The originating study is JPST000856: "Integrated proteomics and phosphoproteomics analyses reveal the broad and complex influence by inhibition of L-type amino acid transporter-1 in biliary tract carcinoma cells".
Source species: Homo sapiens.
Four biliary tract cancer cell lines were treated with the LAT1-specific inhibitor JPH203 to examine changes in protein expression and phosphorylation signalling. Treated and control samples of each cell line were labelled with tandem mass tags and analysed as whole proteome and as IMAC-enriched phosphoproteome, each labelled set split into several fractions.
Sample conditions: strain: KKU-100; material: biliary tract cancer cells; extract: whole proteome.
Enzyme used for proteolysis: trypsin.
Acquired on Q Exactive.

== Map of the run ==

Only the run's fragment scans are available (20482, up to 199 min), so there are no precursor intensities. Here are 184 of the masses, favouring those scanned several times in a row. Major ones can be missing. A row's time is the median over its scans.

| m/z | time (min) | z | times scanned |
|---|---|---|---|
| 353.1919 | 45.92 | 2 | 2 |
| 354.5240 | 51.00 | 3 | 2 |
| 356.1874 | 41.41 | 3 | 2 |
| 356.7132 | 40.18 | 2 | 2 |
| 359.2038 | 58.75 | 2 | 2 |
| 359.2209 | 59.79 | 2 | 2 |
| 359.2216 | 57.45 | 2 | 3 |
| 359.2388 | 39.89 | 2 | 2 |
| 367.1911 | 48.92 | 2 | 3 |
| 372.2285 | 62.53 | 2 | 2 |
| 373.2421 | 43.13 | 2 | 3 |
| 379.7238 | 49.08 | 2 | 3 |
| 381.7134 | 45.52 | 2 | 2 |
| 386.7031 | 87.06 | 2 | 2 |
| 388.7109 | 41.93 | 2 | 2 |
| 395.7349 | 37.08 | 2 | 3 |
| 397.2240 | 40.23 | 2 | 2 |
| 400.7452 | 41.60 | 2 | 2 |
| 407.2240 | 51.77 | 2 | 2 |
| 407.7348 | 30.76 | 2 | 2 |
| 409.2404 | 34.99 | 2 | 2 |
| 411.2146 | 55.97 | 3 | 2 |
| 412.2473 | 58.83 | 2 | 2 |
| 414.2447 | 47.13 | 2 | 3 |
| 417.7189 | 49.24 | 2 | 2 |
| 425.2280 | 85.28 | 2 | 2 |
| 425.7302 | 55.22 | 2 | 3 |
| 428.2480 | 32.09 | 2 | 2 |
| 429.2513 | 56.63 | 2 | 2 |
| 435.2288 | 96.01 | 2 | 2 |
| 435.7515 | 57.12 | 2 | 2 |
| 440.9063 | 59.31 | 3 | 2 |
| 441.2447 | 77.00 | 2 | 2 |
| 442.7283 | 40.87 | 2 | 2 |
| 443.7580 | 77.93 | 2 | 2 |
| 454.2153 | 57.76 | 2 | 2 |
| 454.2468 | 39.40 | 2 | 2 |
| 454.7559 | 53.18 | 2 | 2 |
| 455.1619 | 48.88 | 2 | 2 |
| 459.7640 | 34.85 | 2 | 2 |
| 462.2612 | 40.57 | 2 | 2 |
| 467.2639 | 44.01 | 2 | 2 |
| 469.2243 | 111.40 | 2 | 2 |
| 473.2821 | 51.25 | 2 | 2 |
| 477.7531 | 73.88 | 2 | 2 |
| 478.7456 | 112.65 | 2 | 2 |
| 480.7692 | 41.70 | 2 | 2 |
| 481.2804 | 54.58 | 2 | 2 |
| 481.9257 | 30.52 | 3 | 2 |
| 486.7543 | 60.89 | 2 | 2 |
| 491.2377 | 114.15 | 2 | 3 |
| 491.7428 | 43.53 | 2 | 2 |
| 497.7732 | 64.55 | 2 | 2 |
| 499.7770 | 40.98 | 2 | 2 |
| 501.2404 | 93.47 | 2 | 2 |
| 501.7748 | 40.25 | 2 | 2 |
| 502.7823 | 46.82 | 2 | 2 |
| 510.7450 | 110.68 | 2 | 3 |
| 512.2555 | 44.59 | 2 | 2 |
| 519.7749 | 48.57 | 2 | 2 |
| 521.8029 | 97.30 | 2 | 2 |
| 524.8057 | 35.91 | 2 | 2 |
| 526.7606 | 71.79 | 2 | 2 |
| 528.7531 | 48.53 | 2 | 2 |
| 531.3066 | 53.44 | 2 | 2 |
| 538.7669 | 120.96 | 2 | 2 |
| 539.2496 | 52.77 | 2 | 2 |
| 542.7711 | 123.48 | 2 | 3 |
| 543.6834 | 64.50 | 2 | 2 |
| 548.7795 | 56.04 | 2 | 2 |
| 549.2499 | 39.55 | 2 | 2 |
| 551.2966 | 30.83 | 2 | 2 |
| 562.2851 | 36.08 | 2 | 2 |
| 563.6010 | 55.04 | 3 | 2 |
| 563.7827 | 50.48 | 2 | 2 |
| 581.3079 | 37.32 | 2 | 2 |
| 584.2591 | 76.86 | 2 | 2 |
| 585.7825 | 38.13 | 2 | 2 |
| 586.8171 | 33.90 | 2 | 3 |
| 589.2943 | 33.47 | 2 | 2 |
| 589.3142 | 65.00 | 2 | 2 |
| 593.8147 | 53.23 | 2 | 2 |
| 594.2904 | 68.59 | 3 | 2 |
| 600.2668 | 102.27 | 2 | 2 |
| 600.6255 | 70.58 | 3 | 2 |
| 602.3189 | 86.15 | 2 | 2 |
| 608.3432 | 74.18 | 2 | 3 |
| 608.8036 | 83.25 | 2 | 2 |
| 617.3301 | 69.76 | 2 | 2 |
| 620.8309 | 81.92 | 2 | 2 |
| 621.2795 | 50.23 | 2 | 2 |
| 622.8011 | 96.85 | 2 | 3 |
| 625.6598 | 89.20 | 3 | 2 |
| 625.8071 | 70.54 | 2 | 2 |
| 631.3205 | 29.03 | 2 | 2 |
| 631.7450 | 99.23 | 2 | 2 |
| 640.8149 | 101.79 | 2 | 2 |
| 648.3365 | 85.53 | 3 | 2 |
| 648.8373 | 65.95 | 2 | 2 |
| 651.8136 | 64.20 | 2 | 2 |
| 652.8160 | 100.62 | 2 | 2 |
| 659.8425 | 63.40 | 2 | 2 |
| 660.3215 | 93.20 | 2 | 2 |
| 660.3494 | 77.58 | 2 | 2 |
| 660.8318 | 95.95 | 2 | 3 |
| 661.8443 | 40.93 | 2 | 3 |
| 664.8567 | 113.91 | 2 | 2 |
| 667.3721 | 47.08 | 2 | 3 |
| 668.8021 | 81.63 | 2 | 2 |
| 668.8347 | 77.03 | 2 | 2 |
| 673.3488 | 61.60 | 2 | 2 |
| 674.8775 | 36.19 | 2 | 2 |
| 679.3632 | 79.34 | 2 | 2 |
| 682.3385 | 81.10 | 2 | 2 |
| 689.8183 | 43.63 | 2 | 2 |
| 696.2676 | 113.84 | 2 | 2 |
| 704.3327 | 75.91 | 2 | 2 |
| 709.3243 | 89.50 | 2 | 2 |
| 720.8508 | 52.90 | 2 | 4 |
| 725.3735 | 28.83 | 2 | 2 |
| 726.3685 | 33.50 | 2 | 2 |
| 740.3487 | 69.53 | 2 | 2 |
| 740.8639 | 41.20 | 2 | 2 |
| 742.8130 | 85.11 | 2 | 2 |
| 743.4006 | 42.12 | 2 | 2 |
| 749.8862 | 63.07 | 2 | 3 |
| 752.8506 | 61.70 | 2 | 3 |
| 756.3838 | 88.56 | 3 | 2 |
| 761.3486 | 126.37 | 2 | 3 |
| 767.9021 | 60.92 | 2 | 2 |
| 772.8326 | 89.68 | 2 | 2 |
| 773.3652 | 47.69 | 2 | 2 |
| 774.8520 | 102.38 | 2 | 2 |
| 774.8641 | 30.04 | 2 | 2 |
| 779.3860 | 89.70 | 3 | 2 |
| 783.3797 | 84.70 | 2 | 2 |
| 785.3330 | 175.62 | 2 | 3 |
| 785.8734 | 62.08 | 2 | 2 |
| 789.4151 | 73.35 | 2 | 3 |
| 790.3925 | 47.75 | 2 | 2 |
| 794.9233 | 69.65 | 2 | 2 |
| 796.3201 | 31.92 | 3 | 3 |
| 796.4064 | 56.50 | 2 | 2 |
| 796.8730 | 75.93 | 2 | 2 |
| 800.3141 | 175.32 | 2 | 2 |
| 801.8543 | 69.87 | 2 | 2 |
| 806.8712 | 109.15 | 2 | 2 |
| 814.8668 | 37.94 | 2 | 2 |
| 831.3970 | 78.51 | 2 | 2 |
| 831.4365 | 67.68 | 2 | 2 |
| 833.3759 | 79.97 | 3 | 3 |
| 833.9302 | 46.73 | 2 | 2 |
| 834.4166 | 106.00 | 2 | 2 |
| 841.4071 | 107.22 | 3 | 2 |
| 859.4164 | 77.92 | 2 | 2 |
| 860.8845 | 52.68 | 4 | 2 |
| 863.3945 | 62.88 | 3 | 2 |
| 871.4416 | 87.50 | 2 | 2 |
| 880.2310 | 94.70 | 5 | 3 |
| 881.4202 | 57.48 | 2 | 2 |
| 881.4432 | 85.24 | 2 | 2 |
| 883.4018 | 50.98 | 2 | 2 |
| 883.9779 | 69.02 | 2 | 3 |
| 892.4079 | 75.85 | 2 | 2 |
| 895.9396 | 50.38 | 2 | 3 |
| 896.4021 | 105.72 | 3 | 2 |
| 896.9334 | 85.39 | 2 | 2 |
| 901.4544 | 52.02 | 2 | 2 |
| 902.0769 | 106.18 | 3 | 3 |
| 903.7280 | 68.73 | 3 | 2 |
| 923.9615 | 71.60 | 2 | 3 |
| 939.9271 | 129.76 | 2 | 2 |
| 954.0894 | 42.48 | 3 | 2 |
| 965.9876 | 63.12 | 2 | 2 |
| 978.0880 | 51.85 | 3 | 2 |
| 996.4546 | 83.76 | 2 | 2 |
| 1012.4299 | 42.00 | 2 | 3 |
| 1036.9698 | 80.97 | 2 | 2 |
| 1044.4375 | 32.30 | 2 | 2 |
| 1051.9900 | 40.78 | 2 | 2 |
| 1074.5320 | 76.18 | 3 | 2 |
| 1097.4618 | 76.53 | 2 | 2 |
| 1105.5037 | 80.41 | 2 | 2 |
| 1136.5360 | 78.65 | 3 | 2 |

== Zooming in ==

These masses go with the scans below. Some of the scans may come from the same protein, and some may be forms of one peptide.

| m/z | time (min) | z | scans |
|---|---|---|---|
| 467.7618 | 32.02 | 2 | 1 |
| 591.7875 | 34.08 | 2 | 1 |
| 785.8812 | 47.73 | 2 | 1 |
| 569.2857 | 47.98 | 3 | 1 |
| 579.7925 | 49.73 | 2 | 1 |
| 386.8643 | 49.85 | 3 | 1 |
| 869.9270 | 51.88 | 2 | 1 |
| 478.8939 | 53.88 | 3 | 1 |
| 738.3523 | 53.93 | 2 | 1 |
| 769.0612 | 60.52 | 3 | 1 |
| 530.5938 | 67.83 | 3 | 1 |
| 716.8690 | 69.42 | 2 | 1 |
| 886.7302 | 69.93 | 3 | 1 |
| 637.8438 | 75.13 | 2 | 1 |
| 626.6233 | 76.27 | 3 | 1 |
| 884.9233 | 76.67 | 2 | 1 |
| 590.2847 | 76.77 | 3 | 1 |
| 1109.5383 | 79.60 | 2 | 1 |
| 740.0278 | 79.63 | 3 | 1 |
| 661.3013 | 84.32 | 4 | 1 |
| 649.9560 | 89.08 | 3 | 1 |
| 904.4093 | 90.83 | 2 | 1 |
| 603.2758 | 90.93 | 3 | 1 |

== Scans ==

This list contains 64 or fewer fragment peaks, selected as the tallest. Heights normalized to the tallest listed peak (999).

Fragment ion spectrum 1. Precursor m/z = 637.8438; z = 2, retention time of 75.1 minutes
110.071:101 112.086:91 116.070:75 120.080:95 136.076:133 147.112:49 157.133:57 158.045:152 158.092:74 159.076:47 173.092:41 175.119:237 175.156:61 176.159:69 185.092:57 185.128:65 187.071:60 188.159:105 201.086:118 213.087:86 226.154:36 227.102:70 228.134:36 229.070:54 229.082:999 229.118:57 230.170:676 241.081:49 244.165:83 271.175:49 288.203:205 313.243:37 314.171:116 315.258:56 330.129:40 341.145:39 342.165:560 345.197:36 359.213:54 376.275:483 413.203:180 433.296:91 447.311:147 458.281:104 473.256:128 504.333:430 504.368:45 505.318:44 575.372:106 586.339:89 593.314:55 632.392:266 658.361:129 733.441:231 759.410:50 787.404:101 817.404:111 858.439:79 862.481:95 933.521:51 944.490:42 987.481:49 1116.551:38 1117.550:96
Proposed peptide: [+229.1629]-LDAEEAEIR, 0.90
From: Centrosome-associated protein 350 (CEP350, Q5VT06)
Peak identities: y1 (175.119), y2 (288.203), y7 (817.404), b2 (458.281), b4 (658.361), b5 (787.404), b6 (858.439), b7 (987.481), y1-17 (158.092), y2-17 (271.175), a1 (315.258), a5 (759.410), Imm-R-17 (112.086), intact tag (230.170)

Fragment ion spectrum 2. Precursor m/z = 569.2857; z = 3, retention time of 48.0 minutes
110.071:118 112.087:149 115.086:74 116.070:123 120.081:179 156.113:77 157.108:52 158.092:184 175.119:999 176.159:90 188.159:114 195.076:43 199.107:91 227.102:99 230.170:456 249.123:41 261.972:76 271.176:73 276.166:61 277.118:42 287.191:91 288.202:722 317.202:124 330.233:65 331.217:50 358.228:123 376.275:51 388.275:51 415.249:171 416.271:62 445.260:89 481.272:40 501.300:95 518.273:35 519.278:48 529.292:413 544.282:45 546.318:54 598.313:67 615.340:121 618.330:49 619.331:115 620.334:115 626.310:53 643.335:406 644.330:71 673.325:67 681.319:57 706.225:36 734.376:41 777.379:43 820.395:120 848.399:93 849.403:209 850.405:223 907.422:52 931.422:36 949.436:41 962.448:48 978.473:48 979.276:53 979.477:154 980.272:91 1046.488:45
Proposed peptide: [+229.1629]-GAGNNPEFEETRR, 0.99
From: LIM domain-containing protein 1 (LIMD1, Q9UGP4)
Peak identities: y1 (175.119), y2 (331.217), b1 (287.191), b2 (358.228), b3 (415.249), b4 (529.292), b5 (643.335), y1-18 (157.108), y1-17 (158.092), y4-17 (544.282), y5-17 (673.325), y6-17 (820.395), y7-17 (949.436), y8-17 (1046.488), b5-17 (626.310), a2 (330.233), a4 (501.300), a5 (615.340), Imm-R-17 (112.087), Imm-F (120.081), intact tag (230.170)

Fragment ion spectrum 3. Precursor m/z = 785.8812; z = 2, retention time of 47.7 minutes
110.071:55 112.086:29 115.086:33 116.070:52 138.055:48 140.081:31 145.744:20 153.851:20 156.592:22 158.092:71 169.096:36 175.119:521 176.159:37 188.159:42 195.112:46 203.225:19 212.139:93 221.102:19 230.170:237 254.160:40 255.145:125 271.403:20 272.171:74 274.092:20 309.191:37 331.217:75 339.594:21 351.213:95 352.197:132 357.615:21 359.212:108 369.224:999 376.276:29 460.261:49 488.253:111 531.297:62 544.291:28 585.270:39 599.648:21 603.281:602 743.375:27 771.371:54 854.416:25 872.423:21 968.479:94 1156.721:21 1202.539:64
Proposed peptide: [+229.1629]-EEDPATGTGDPPR, 0.99
From: Ubiquitin carboxyl-terminal hydrolase 5 (USP5, P45974)
Peak identities: y1 (175.119), y2 (272.171), y3 (369.224), y10 (968.479), b1 (359.212), b2 (488.253), b3 (603.281), b5 (771.371), b6 (872.423), b10 (1202.539), y1-17 (158.092), y2-18 (254.160), y2-17 (255.145), y3-18 (351.213), y3-17 (352.197), b3-18 (585.270), b6-18 (854.416), a1 (331.217), a2 (460.261), a5 (743.375), int PA (169.096), int PP (195.112), Imm-R-17 (112.086), intact tag (230.170)

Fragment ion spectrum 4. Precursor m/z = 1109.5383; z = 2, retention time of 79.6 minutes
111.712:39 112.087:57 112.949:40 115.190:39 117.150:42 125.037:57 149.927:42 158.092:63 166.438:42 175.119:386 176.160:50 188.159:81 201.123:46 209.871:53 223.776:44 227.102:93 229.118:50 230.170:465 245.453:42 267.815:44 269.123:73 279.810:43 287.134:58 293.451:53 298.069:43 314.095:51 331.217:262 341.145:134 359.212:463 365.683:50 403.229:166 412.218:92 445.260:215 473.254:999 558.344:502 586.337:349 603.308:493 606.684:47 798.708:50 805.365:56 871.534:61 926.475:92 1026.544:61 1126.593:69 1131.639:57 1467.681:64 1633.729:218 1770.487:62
Proposed peptide: [+229.1629]-ENLPENVTASESDAEVER, 0.99
From: NACHT, LRR and PYD domains-containing protein 2 (NLRP2, Q9NX02)
Peak identities: y1 (175.119), y3 (403.229), y5 (603.308), y7 (805.365), b1 (359.212), b2 (473.254), b3 (586.337), b6 (926.475), b8 (1126.593), y1-17 (158.092), y2-17 (287.134), a1 (331.217), a2 (445.260), a3 (558.344), int VT (201.123), int PE (227.102), int EV (229.118), int PEN (341.145), Imm-R-17 (112.087), intact tag (230.170)

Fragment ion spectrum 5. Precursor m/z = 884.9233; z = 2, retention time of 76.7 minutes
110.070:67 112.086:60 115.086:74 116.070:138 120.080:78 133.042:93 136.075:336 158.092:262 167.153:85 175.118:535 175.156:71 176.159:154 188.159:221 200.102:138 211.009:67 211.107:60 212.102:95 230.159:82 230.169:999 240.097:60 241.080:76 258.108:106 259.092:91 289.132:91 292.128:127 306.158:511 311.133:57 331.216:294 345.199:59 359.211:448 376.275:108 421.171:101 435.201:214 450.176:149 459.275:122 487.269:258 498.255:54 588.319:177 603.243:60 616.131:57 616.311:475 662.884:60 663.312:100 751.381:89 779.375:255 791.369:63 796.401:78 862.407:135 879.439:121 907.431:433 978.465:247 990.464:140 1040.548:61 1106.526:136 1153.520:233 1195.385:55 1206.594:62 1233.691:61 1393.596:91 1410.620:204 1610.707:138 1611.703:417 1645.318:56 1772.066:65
Proposed peptide: [+229.1629]-EQEYQAQVEEMR, 0.99
From: Citron Rho-interacting kinase (CIT, O14578)
Peak identities: y1 (175.118), y2 (306.158), y3 (435.201), y5 (663.312), y6 (791.369), y7 (862.407), y8 (990.464), y9 (1153.520), y11 (1410.620), b1 (359.211), b2 (487.269), b3 (616.311), b4 (779.375), b5 (907.431), b6 (978.465), b7 (1106.526), y1-17 (158.092), y2-17 (289.132), y11-17 (1393.596), a1 (331.216), a2 (459.275), a3 (588.319), a4 (751.381), a5 (879.439), int QA (200.102), int QE-18 (240.097), int EE-18 (241.080), int QE (258.108), int EE (259.092), int YQ (292.128), int QEY (421.171), Imm-R-17 (112.086), Imm-Y (136.075), intact tag (230.169)

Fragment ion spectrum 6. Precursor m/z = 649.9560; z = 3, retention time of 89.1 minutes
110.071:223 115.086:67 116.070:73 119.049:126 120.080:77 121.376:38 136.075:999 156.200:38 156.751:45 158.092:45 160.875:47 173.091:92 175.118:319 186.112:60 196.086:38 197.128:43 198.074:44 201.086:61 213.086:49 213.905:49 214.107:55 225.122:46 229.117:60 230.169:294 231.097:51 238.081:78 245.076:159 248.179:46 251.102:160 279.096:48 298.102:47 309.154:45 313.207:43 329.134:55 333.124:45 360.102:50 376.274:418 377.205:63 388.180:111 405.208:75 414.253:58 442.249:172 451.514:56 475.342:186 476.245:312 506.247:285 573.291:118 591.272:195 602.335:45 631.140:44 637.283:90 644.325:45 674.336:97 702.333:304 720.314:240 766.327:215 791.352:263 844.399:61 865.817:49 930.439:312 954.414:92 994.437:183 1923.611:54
Proposed peptide: [+229.1629]-M[+15.9949]EMELDYAEDATER, 0.99
From: G patch domain-containing protein 8 (GPATCH8, Q9UKJ3)
Peak identities: y1 (175.118), y3 (405.208), y4 (476.245), y5 (591.272), y6 (720.314), y7 (791.352), y8 (954.414), b1 (377.205), b2 (506.247), b3 (637.283), b4 (766.327), b6 (994.437), y1-17 (158.092), y3-17 (388.180), b2-64 (442.249), b3-64 (573.291), b4-64 (702.333), b6-64 (930.439), int AT (173.091), int AE (201.086), int TE-18 (213.086), int LD (229.117), int TE (231.097), int ED (245.076), int DY-28 (251.102), int DY (279.096), Imm-Y (136.075), intact tag (230.169)

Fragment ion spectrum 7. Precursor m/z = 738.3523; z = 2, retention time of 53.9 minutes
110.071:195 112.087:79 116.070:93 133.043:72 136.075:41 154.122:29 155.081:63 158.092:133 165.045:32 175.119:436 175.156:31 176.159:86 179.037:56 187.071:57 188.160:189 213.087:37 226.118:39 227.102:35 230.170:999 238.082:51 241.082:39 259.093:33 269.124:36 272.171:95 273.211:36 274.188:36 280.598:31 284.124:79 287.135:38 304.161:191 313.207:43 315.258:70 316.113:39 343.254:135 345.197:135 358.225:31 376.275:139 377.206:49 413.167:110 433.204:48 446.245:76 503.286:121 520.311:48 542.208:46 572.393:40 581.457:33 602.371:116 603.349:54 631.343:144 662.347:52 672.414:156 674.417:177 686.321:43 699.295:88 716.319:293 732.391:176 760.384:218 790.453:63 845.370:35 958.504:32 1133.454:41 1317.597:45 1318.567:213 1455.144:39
Proposed peptide: [+229.1629]-LC[+57.0215]QEPGEEER, 0.99
From: SHC SH2 domain-binding protein 1 (SHCBP1, Q8NEM2)
Peak identities: y1 (175.119), y2 (304.161), y3 (433.204), y6 (716.319), y7 (845.370), y9 (1133.454), b1 (343.254), b2 (503.286), b3 (631.343), b4 (760.384), y1-17 (158.092), y2-17 (287.135), y6-17 (699.295), a1 (315.258), a3 (603.349), a4 (732.391), int EPG (284.124), int GEE (316.113), int EPGE (413.167), int PGEEE (542.208), Imm-R-17 (112.087), Imm-C(cam) (133.043), intact tag (230.170)

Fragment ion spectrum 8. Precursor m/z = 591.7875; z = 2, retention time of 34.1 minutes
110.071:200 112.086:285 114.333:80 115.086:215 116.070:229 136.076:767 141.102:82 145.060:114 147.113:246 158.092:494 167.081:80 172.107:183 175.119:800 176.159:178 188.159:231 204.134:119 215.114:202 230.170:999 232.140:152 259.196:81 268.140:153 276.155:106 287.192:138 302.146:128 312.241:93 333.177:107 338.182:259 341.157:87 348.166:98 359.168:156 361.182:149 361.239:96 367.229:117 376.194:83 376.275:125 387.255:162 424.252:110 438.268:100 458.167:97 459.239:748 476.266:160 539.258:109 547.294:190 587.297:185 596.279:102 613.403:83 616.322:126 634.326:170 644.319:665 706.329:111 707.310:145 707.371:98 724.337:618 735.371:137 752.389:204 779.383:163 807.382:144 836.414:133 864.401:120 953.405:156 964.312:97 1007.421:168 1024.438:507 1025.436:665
Proposed peptide: [+229.1629]-GGDQGYGSGR, 0.99
From: RNA-binding protein 3 (RBM3, P98179)
Peak identities: y1 (175.119), y2 (232.140), y4 (376.194), y5 (539.258), y6 (596.279), y7 (724.337), b1 (287.192), b3 (459.239), b4 (587.297), b5 (644.319), b6 (807.382), b7 (864.401), y1-17 (158.092), y2-17 (215.114), y3-17 (302.146), y4-17 (359.168), y7-18 (706.329), y7-17 (707.310), a1 (259.196), a5 (616.322), a6 (779.383), a7 (836.414), int GS (145.060), Imm-R-17 (112.086), Imm-Y (136.076), intact tag (230.170)

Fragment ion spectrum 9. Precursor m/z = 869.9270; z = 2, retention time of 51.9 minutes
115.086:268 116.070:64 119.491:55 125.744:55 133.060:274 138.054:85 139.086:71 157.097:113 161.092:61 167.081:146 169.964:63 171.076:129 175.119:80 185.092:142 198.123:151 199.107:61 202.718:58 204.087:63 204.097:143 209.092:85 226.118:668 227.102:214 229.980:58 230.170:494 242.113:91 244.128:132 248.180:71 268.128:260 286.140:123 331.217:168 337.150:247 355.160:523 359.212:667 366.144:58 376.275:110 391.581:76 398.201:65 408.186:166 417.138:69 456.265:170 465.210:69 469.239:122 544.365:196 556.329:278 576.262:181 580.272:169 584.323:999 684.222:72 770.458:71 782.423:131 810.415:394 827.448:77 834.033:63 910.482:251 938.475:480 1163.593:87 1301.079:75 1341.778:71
Proposed peptide: [+229.1629]-EPQPEQPQPSTSAN, 0.99
From: ATP-dependent RNA helicase DDX24 (DDX24, Q9GZR7)
Peak identities: y1 (133.060), y2 (204.097), y6 (576.262), b1 (359.212), b2 (456.265), b3 (584.323), b5 (810.415), b6 (938.475), b8 (1163.593), a1 (331.217), a3 (556.329), a5 (782.423), a6 (910.482), int PST-18 (268.128), int PST (286.140), int QPE-18 (337.150), int QPE (355.160), int PQPEQ (580.272), intact tag (230.170)

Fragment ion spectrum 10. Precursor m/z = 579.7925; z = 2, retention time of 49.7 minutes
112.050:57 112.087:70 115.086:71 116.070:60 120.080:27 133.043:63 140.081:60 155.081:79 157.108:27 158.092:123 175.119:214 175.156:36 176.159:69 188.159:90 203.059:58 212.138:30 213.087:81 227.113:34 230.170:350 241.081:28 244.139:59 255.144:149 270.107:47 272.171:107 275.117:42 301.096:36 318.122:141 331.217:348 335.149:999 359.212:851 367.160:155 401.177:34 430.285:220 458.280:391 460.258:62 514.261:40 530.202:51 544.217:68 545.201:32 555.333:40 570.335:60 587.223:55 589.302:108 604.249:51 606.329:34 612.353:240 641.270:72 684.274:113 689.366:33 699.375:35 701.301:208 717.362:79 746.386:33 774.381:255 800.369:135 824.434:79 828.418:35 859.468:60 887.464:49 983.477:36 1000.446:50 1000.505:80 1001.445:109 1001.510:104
Proposed peptide: [+229.1629]-EVPGPDC[+57.0215]R, 0.99
From: Fascin (FSCN1, Q16658)
Peak identities: y1 (175.119), y2 (335.149), y5 (604.249), y6 (701.301), y7 (800.369), b1 (359.212), b2 (458.280), b3 (555.333), b4 (612.353), b6 (824.434), y1-18 (157.108), y1-17 (158.092), y2-17 (318.122), y4-17 (530.202), y5-17 (587.223), y6-17 (684.274), a1 (331.217), a2 (430.285), int PG (155.081), int PD (213.087), int GPD (270.107), int PGPD (367.160), Imm-R-17 (112.087), Imm-C(cam) (133.043), intact tag (230.170)

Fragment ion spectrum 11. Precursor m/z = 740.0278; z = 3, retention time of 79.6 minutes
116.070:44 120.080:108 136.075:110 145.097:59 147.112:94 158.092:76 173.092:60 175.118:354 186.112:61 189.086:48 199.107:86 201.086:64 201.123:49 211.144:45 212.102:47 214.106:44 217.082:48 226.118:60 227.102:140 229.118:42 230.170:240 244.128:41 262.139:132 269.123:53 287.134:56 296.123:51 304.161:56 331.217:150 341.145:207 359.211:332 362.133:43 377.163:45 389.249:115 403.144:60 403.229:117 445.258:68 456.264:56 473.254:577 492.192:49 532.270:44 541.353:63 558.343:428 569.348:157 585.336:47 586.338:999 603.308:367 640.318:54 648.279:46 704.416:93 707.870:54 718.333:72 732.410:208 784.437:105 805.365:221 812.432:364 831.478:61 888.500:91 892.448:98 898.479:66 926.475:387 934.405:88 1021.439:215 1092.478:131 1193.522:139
The same neutral mass as scan 4, in a different charge state and at about the same time. Shared peaks include scan 4's b1, b2, b3, b6, y1, y3, y5 and y7.
Proposed peptide: [+229.1629]-ENLPENVTASESDAEVER, 0.99
From: NACHT, LRR and PYD domains-containing protein 2 (NLRP2, Q9NX02)
Peak identities: y1 (175.118), y2 (304.161), y3 (403.229), y4 (532.270), y5 (603.308), y6 (718.333), y7 (805.365), y8 (934.405), y9 (1021.439), y10 (1092.478), y11 (1193.522), b1 (359.211), b2 (473.254), b3 (586.338), b5 (812.432), b6 (926.475), y1-17 (158.092), y2-17 (287.134), a1 (331.217), a2 (445.258), a3 (558.343), a5 (784.437), a6 (898.479), int TA-28 (145.097), int TA (173.092), int SE-28 (189.086), int PE-28 (199.107), int AE (201.086), int VT (201.123), int LP (211.144), int SE (217.082), int PE (227.102), int EV (229.118), int PEN (341.145), int ESDA (403.144), intact tag (230.170)

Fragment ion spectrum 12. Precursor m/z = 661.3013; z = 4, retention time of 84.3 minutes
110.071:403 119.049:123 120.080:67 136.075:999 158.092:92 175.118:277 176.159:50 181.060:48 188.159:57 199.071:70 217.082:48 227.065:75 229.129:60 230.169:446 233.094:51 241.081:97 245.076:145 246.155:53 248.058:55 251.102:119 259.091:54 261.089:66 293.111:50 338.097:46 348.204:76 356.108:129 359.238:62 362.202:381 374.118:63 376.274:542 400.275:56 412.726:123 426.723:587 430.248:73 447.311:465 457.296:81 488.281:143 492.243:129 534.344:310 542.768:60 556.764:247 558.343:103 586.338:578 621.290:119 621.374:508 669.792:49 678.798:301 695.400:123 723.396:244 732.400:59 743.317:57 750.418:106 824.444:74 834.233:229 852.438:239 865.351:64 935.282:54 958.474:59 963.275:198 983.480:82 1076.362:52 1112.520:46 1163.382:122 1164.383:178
Proposed peptide: [+229.1629]-GLGEHEMEEDEEDYESSAK[+229.1629], 0.99
From: Leucyl-cystinyl aminopeptidase (LNPEP, Q9UIQ6)
Peak identities: y1 (376.274), y2 (447.311), y3 (534.344), y4 (621.374), y5 (750.418), b2 (400.275), b3 (457.296), b4 (586.338), b5 (723.396), b5^2+ (362.202), b6 (852.438), b6^2+ (426.723), b7 (983.480), b7^2+ (492.243), b8 (1112.520), b8^2+ (556.764), b9^2+ (621.290), b10^2+ (678.798), b11^2+ (743.317), b13^2+ (865.351), y5-18 (732.400), b10-18^2+ (669.792), a4 (558.343), a5 (695.400), a6 (824.444), int ES-18 (199.071), int ES (217.082), int ED-18 (227.065), int EM-28 (233.094), int EE-18 (241.081), int ED (245.076), int EE (259.091), int EM (261.089), int YE (293.111), int EED-18 (356.108), int EED (374.118), Imm-H (110.071), Imm-Y (136.075), intact tag (230.169)

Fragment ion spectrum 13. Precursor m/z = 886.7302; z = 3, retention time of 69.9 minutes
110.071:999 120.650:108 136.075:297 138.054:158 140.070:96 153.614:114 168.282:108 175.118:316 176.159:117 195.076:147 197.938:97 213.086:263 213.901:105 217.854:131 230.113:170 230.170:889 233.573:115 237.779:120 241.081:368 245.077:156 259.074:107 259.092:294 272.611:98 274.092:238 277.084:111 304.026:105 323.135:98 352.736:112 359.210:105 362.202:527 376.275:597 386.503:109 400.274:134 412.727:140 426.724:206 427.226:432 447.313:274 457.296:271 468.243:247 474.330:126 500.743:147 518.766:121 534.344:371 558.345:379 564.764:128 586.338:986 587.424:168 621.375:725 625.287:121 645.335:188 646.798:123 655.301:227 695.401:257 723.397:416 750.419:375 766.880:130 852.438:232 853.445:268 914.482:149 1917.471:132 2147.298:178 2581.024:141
Compared with scan 12, this peptide measures about 15.99 Da heavier. Recurring here: that scan's b5^2+, b6, b6^2+, y1, y2, y3, y4 and y5. Moved by the same mass, divided by the ion's charge: that scan's b8^2+ to 564.764.
Proposed peptide: [+229.1629]-GLGEHEM[+15.9949]EEDEEDYESSAK[+229.1629], 0.99
From: Leucyl-cystinyl aminopeptidase (LNPEP, Q9UIQ6)
Peak identities: y1 (376.275), y2 (447.313), y3 (534.344), y4 (621.375), y5 (750.419), b2 (400.274), b3 (457.296), b4 (586.338), b5 (723.397), b5^2+ (362.202), b6 (852.438), b6^2+ (426.724), b8^2+ (564.764), a4 (558.345), a5 (695.401), int EE-18 (241.081), int ED (245.077), int EM[+15.9949]-18 (259.074), int EE (259.092), int EM[+15.9949] (277.084), Imm-H (110.071), Imm-Y (136.075), intact tag (230.170)

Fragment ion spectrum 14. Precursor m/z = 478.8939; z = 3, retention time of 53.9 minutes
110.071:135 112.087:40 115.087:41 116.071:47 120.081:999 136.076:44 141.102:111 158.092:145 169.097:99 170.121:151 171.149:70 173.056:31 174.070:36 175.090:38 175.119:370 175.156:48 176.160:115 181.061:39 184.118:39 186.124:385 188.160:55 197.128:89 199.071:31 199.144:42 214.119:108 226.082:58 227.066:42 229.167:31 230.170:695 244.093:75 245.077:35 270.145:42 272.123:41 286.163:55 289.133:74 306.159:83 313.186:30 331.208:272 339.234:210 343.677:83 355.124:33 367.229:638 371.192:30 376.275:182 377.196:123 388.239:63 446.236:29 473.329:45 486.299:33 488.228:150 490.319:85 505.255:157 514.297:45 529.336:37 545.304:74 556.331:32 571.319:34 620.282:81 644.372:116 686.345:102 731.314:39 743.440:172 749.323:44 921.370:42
Proposed peptide: [+229.1629]-HFGDEDQAMR, 0.99
From: NACHT, LRR and PYD domains-containing protein 2 (NLRP2, Q9NX02) (or a close relative)
Peak identities: y1 (175.119), y2 (306.159), y3 (377.196), y4 (505.255), y5 (620.282), y6 (749.323), y8 (921.370), b1 (367.229), b1^2+ (184.118), b2 (514.297), b3 (571.319), b3^2+ (286.163), b4 (686.345), b4^2+ (343.677), y1-17 (158.092), y2-17 (289.133), y4-17 (488.228), y6-18 (731.314), a1 (339.234), a2 (486.299), int GD (173.056), int DE-18 (227.066), int DQ (244.093), int DE (245.077), Imm-H (110.071), Imm-R-17 (112.087), Imm-F (120.081), intact tag (230.170)

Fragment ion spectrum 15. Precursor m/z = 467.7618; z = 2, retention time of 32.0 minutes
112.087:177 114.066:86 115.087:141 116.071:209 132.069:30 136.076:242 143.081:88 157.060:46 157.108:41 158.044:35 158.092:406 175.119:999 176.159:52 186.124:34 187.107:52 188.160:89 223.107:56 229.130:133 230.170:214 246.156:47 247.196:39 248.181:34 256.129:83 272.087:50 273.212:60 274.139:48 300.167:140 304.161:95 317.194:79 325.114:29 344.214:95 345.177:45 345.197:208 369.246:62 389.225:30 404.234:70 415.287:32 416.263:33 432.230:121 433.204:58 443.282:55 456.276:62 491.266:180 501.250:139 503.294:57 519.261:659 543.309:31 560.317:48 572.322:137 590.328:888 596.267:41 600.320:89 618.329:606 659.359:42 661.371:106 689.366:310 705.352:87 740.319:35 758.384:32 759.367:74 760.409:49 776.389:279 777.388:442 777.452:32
Proposed peptide: [+229.1629]-DSSVAAR, 0.99
From: Cleavage and polyadenylation specificity factor subunit 5 (NUDT21, O43809)
Peak identities: y1 (175.119), y2 (246.156), y3 (317.194), y4 (416.263), y5 (503.294), y6 (590.328), b1 (345.197), b2 (432.230), b3 (519.261), b4 (618.329), b5 (689.366), b6 (760.409), y1-18 (157.108), y1-17 (158.092), y2-17 (229.130), y3-17 (300.167), b3-18 (501.250), b4-18 (600.320), a2 (404.234), a3 (491.266), a5 (661.371), int AA-28 (115.087), int AA (143.081), int SV (187.107), int SSV-18 (256.129), int SSV (274.139), int SSVA (345.177), Imm-R-17 (112.087), intact tag (230.170)

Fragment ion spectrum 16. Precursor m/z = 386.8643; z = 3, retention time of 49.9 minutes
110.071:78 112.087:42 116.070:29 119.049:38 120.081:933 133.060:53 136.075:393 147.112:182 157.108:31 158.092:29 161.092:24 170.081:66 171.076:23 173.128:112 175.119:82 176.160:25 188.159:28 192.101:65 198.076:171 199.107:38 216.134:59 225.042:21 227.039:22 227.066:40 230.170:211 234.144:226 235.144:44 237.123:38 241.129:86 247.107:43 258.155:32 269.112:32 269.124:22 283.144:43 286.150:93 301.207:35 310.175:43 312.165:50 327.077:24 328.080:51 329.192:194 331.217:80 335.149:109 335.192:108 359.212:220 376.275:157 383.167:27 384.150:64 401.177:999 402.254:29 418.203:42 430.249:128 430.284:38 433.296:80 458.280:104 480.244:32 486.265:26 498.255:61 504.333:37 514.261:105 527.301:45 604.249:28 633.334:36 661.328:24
Same neutral mass as scan 10, in a different charge state and at about the same time. Recurring here: that scan's b1, b2, y1, y2 and y5.
Proposed peptide: [+229.1629]-EVPGPDC[+57.0215]R, 0.90
From: Fascin (FSCN1, Q16658)
Peak identities: y1 (175.119), y2 (335.149), y5 (604.249), b1 (359.212), b2 (458.280), y1-18 (157.108), y1-17 (158.092), a1 (331.217), a2 (430.284), Imm-R-17 (112.087), intact tag (230.170)

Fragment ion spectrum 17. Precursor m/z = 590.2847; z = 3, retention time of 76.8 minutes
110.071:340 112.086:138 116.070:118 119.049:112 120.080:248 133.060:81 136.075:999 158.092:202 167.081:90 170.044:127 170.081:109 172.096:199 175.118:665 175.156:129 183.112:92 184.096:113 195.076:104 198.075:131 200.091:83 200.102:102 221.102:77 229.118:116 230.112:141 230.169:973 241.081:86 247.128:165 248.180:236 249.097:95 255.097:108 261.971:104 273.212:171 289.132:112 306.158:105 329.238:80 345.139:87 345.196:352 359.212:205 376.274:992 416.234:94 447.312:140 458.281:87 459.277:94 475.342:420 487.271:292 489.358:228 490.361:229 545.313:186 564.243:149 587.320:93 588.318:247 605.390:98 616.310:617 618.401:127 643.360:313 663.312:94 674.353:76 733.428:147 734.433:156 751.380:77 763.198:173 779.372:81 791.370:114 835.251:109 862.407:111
The same neutral mass as scan 5, at another charge and at about the same time. Shared peaks include that scan's b2, b3, b4, y1, y2, y5, y6 and y7.
Proposed peptide: [+229.1629]-EQEYQAQVEEMR, 0.99
From: Citron Rho-interacting kinase (CIT, O14578)
Peak identities: y1 (175.118), y2 (306.158), y4 (564.243), y5 (663.312), y6 (791.370), y7 (862.407), b1 (359.212), b2 (487.271), b3 (616.310), b4 (779.372), y1-17 (158.092), y2-17 (289.132), a2 (459.277), a3 (588.318), a4 (751.380), Imm-R-17 (112.086), Imm-Y (136.075), intact tag (230.169)

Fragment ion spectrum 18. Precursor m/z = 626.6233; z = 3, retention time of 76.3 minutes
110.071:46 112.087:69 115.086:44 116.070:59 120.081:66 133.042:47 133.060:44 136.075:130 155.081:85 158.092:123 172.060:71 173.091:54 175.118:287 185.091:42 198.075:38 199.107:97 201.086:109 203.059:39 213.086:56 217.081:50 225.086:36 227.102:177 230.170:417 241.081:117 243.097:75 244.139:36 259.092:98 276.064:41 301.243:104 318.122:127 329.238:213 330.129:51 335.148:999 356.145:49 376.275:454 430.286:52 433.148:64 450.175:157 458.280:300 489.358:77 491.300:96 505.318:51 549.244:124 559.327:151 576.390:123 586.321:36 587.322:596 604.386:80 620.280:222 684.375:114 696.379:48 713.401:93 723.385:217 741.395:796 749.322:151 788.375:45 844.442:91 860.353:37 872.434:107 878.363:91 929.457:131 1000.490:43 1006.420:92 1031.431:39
Proposed peptide: [+229.1629]-VEEPGMGAEEAVDC[+57.0215]R, 0.99
From: Neurogenic locus notch homolog protein 3 (NOTCH3, Q9UM47)
Peak identities: y1 (175.118), y2 (335.148), y3 (450.175), y4 (549.244), y5 (620.280), y6 (749.322), y7 (878.363), y9 (1006.420), b1 (329.238), b2 (458.280), b3 (587.322), b4 (684.375), b5 (741.395), b6 (872.434), b7 (929.457), b8 (1000.490), y1-17 (158.092), y2-17 (318.122), y3-17 (433.148), y7-18 (860.353), b5-18 (723.385), a1 (301.243), a2 (430.286), a3 (559.327), a5 (713.401), a6 (844.442), int PG (155.081), int AE-28 (173.091), int EP-28 (199.107), int AE (201.086), int EP (227.102), int EE-18 (241.081), int EE (259.092), int DC[+57.0215] (276.064), int AEE (330.129), int EEP (356.145), Imm-R-17 (112.087), Imm-C(cam) (133.042), intact tag (230.170)

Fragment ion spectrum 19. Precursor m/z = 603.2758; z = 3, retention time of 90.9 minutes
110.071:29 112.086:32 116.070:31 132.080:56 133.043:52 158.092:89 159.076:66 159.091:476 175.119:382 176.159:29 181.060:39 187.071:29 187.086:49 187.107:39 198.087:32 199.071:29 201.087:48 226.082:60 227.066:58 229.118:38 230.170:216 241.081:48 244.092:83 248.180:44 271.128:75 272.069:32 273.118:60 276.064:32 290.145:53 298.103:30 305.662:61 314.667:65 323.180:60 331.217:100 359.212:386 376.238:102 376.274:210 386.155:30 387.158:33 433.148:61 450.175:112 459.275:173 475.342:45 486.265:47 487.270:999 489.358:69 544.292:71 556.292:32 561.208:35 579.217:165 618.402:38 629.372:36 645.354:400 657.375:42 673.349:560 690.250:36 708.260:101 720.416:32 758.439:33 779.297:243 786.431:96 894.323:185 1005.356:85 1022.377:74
Proposed peptide: [+229.1629]-EQWIQDAEEC[+57.0215]DR, 0.99
From: Pre-mRNA-processing factor 6 (PRPF6, O94906)
Peak identities: y1 (175.119), y2 (290.145), y3 (450.175), y4 (579.217), y5 (708.260), y6 (779.297), y7 (894.323), y8 (1022.377), b1 (359.212), b2 (487.270), b3 (673.349), b4 (786.431), y1-17 (158.092), y2-17 (273.118), y3-17 (433.148), y4-18 (561.208), y5-18 (690.250), y8-17 (1005.356), a1 (331.217), a2 (459.275), a3 (645.354), a4 (758.439), int DA-28 (159.076), int DA (187.071), int AE (201.087), int QD (244.092), int C[+57.0215]D (276.064), Imm-R-17 (112.086), Imm-C(cam) (133.043), Imm-W (159.091), intact tag (230.170)

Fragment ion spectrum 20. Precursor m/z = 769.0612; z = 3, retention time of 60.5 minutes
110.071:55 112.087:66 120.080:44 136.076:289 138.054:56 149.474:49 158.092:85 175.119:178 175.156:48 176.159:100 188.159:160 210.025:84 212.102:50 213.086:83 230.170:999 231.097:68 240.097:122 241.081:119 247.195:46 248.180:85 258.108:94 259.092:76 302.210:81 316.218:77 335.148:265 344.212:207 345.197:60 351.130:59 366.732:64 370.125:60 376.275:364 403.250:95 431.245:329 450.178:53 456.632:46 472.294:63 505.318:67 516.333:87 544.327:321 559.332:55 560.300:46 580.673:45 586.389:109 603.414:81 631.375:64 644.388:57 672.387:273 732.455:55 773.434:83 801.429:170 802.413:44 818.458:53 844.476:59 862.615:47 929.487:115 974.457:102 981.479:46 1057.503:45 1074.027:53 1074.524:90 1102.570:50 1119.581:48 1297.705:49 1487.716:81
Proposed peptide: [+229.1629]-NSLQEQQEEEEEARK[+229.1629], 0.99
From: Myosin-10 (MYH10, P35580)
Peak identities: y1 (376.275), y3 (603.414), y3^2+ (302.210), y4 (732.455), y4^2+ (366.732), y7 (1119.581), y7^2+ (560.300), y14^2+ (981.479), b1 (344.212), b2 (431.245), b3 (544.327), b4 (672.387), b5 (801.429), b6 (929.487), y3-17 (586.389), y5-17 (844.476), y10-17 (1487.716), a1 (316.218), a2 (403.250), a3 (516.333), a4 (644.388), a5 (773.434), Imm-R-17 (112.087), intact tag (230.170)

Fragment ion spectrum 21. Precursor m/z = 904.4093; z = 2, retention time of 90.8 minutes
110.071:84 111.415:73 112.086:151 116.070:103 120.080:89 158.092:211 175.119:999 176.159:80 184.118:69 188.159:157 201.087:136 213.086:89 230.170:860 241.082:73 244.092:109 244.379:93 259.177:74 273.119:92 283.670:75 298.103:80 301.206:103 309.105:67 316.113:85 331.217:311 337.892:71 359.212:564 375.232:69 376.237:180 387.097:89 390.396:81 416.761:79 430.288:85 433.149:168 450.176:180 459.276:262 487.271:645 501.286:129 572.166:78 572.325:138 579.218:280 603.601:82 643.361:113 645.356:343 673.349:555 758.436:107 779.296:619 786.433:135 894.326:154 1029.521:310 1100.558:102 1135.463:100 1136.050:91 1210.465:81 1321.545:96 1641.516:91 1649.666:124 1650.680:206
The same neutral mass as scan 19, at another charge and at about the same time. Shared peaks include that scan's b2, b3, b4, y1, y3, y4, y6 and y7.
Proposed peptide: [+229.1629]-EQWIQDAEEC[+57.0215]DR, 0.99
From: Pre-mRNA-processing factor 6 (PRPF6, O94906)
Peak identities: y1 (175.119), y3 (450.176), y4 (579.218), y6 (779.296), y7 (894.326), y9 (1135.463), y10 (1321.545), b1 (359.212), b2 (487.271), b3 (673.349), b4 (786.433), b6 (1029.521), b7 (1100.558), y1-17 (158.092), y2-17 (273.119), y3-17 (433.149), a1 (331.217), a2 (459.276), a3 (645.356), a4 (758.436), int AE (201.087), int QD (244.092), int DAE-18 (298.103), int DAE (316.113), Imm-R-17 (112.086), intact tag (230.170)

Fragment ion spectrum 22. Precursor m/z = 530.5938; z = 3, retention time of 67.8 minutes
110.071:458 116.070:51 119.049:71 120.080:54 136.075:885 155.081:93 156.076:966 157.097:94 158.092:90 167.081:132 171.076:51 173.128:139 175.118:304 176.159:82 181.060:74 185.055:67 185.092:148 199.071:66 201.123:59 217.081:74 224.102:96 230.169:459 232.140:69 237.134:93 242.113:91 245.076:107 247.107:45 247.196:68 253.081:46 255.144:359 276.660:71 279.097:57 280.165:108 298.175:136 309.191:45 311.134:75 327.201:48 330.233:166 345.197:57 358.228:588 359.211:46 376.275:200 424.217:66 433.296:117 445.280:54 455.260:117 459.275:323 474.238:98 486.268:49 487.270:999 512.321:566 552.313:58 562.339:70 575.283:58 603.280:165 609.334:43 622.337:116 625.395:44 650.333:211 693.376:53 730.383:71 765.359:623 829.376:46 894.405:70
Proposed peptide: [+229.1629]-QEYDESGPSIVH, 0.99
From: Actin, cytoplasmic 1 (ACTB, P60709) (or a close relative)
Peak identities: y1 (156.076), y2 (255.144), y4 (455.260), y5 (552.313), y5^2+ (276.660), y6 (609.334), b1 (358.228), b2 (487.270), b3 (650.333), b4 (765.359), b5 (894.405), y2-18 (237.134), a1 (330.233), a2 (459.275), a3 (622.337), int GP (155.081), int PS-28 (157.097), int PS-18 (167.081), int SI-28 (173.128), int PS (185.092), int ES-18 (199.071), int SI (201.123), int ES (217.081), int SGP-18 (224.102), int SGP (242.113), int DE (245.076), int YD (279.097), int PSI-18 (280.165), int PSI (298.175), Imm-H (110.071), Imm-Y (136.075), intact tag (230.169)

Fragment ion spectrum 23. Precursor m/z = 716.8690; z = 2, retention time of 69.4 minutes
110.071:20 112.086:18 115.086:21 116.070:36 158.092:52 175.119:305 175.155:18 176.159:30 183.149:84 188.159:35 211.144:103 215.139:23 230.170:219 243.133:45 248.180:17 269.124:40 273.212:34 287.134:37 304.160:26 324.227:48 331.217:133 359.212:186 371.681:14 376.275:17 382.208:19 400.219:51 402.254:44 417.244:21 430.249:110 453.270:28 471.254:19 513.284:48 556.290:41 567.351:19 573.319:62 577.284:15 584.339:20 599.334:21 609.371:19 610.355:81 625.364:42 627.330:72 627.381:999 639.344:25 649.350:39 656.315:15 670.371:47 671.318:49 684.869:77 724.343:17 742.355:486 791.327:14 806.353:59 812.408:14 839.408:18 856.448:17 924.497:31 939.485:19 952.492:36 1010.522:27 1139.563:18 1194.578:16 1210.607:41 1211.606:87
Proposed peptide: [+229.1629]-EAM[+15.9949]NDPLLER, 0.99
From: ATP-dependent RNA helicase DHX15 (DHX15, O43143)
Peak identities: y1 (175.119), y2 (304.160), y3 (417.244), y5 (627.381), y7 (856.448), b1 (359.212), b2 (430.249), b3 (577.284), b5 (806.353), y1-17 (158.092), y2-17 (287.134), y3-17 (400.219), y5-18 (609.371), y5-17 (610.355), y8-64 (939.485), y9-64 (1010.522), b3-64 (513.284), b4-64 (627.330), b5-64 (742.355), b6-64 (839.408), b7-64 (952.492), a1 (331.217), a2 (402.254), p-64^2+ (684.869), int PL-28 (183.149), int PL (211.144), int LE-28 (215.139), int LE (243.133), int PLL (324.227), int PLLE (453.270), Imm-R-17 (112.086), intact tag (230.170)

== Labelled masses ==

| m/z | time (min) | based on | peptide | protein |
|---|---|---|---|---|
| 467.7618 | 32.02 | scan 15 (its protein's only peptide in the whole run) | [+229.1629]-DSSVAAR | NUDT21 (rests on one peptide) |
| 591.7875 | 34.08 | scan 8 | [+229.1629]-GGDQGYGSGR | RBM3 |
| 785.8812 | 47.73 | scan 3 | [+229.1629]-EEDPATGTGDPPR | USP5 |
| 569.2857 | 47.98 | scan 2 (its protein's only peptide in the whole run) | [+229.1629]-GAGNNPEFEETRR | LIMD1 (rests on one peptide) |
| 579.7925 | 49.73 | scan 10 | [+229.1629]-EVPGPDC[+57.0215]R | FSCN1 |
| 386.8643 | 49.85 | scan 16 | [+229.1629]-EVPGPDC[+57.0215]R | FSCN1 |
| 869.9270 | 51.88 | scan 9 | [+229.1629]-EPQPEQPQPSTSAN | DDX24 |
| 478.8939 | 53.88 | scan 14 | [+229.1629]-HFGDEDQAMR | NLRP2 (or a close relative) |
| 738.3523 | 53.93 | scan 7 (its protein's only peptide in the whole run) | [+229.1629]-LC[+57.0215]QEPGEEER | SHCBP1 (rests on one peptide) |
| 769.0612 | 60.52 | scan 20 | [+229.1629]-NSLQEQQEEEEEARK[+229.1629] | MYH10 |
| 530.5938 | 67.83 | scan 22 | [+229.1629]-QEYDESGPSIVH | ACTB (or a close relative) |
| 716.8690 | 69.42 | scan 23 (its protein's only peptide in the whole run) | [+229.1629]-EAM[+15.9949]NDPLLER | DHX15 (rests on one peptide) |
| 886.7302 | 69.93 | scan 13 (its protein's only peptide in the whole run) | [+229.1629]-GLGEHEM[+15.9949]EEDEEDYESSAK[+229.1629] | LNPEP (rests on one peptide) |
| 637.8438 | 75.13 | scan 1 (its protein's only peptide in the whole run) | [+229.1629]-LDAEEAEIR | CEP350 (rests on one peptide) |
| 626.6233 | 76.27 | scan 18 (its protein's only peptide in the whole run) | [+229.1629]-VEEPGMGAEEAVDC[+57.0215]R | NOTCH3 (rests on one peptide) |
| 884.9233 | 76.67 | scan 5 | [+229.1629]-EQEYQAQVEEMR | CIT |
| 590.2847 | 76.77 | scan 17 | [+229.1629]-EQEYQAQVEEMR | CIT |
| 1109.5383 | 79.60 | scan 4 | [+229.1629]-ENLPENVTASESDAEVER | NLRP2 |
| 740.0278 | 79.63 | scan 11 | [+229.1629]-ENLPENVTASESDAEVER | NLRP2 |
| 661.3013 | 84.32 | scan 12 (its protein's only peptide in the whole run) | [+229.1629]-GLGEHEMEEDEEDYESSAK[+229.1629] | LNPEP (rests on one peptide) |
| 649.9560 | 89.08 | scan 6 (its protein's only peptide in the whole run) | [+229.1629]-M[+15.9949]EMELDYAEDATER | GPATCH8 (rests on one peptide) |
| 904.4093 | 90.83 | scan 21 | [+229.1629]-EQWIQDAEEC[+57.0215]DR | PRPF6 |
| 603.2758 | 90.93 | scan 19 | [+229.1629]-EQWIQDAEEC[+57.0215]DR | PRPF6 |

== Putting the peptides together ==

- Scans 4, 11 and 14: 2 peptides of NACHT, LRR and PYD domains-containing protein 2 (NLRP2, Q9NX02). These scans cover residues 371-380 and 660-677 of its 1062 residues. 1 of the peptides could also come from a close relative.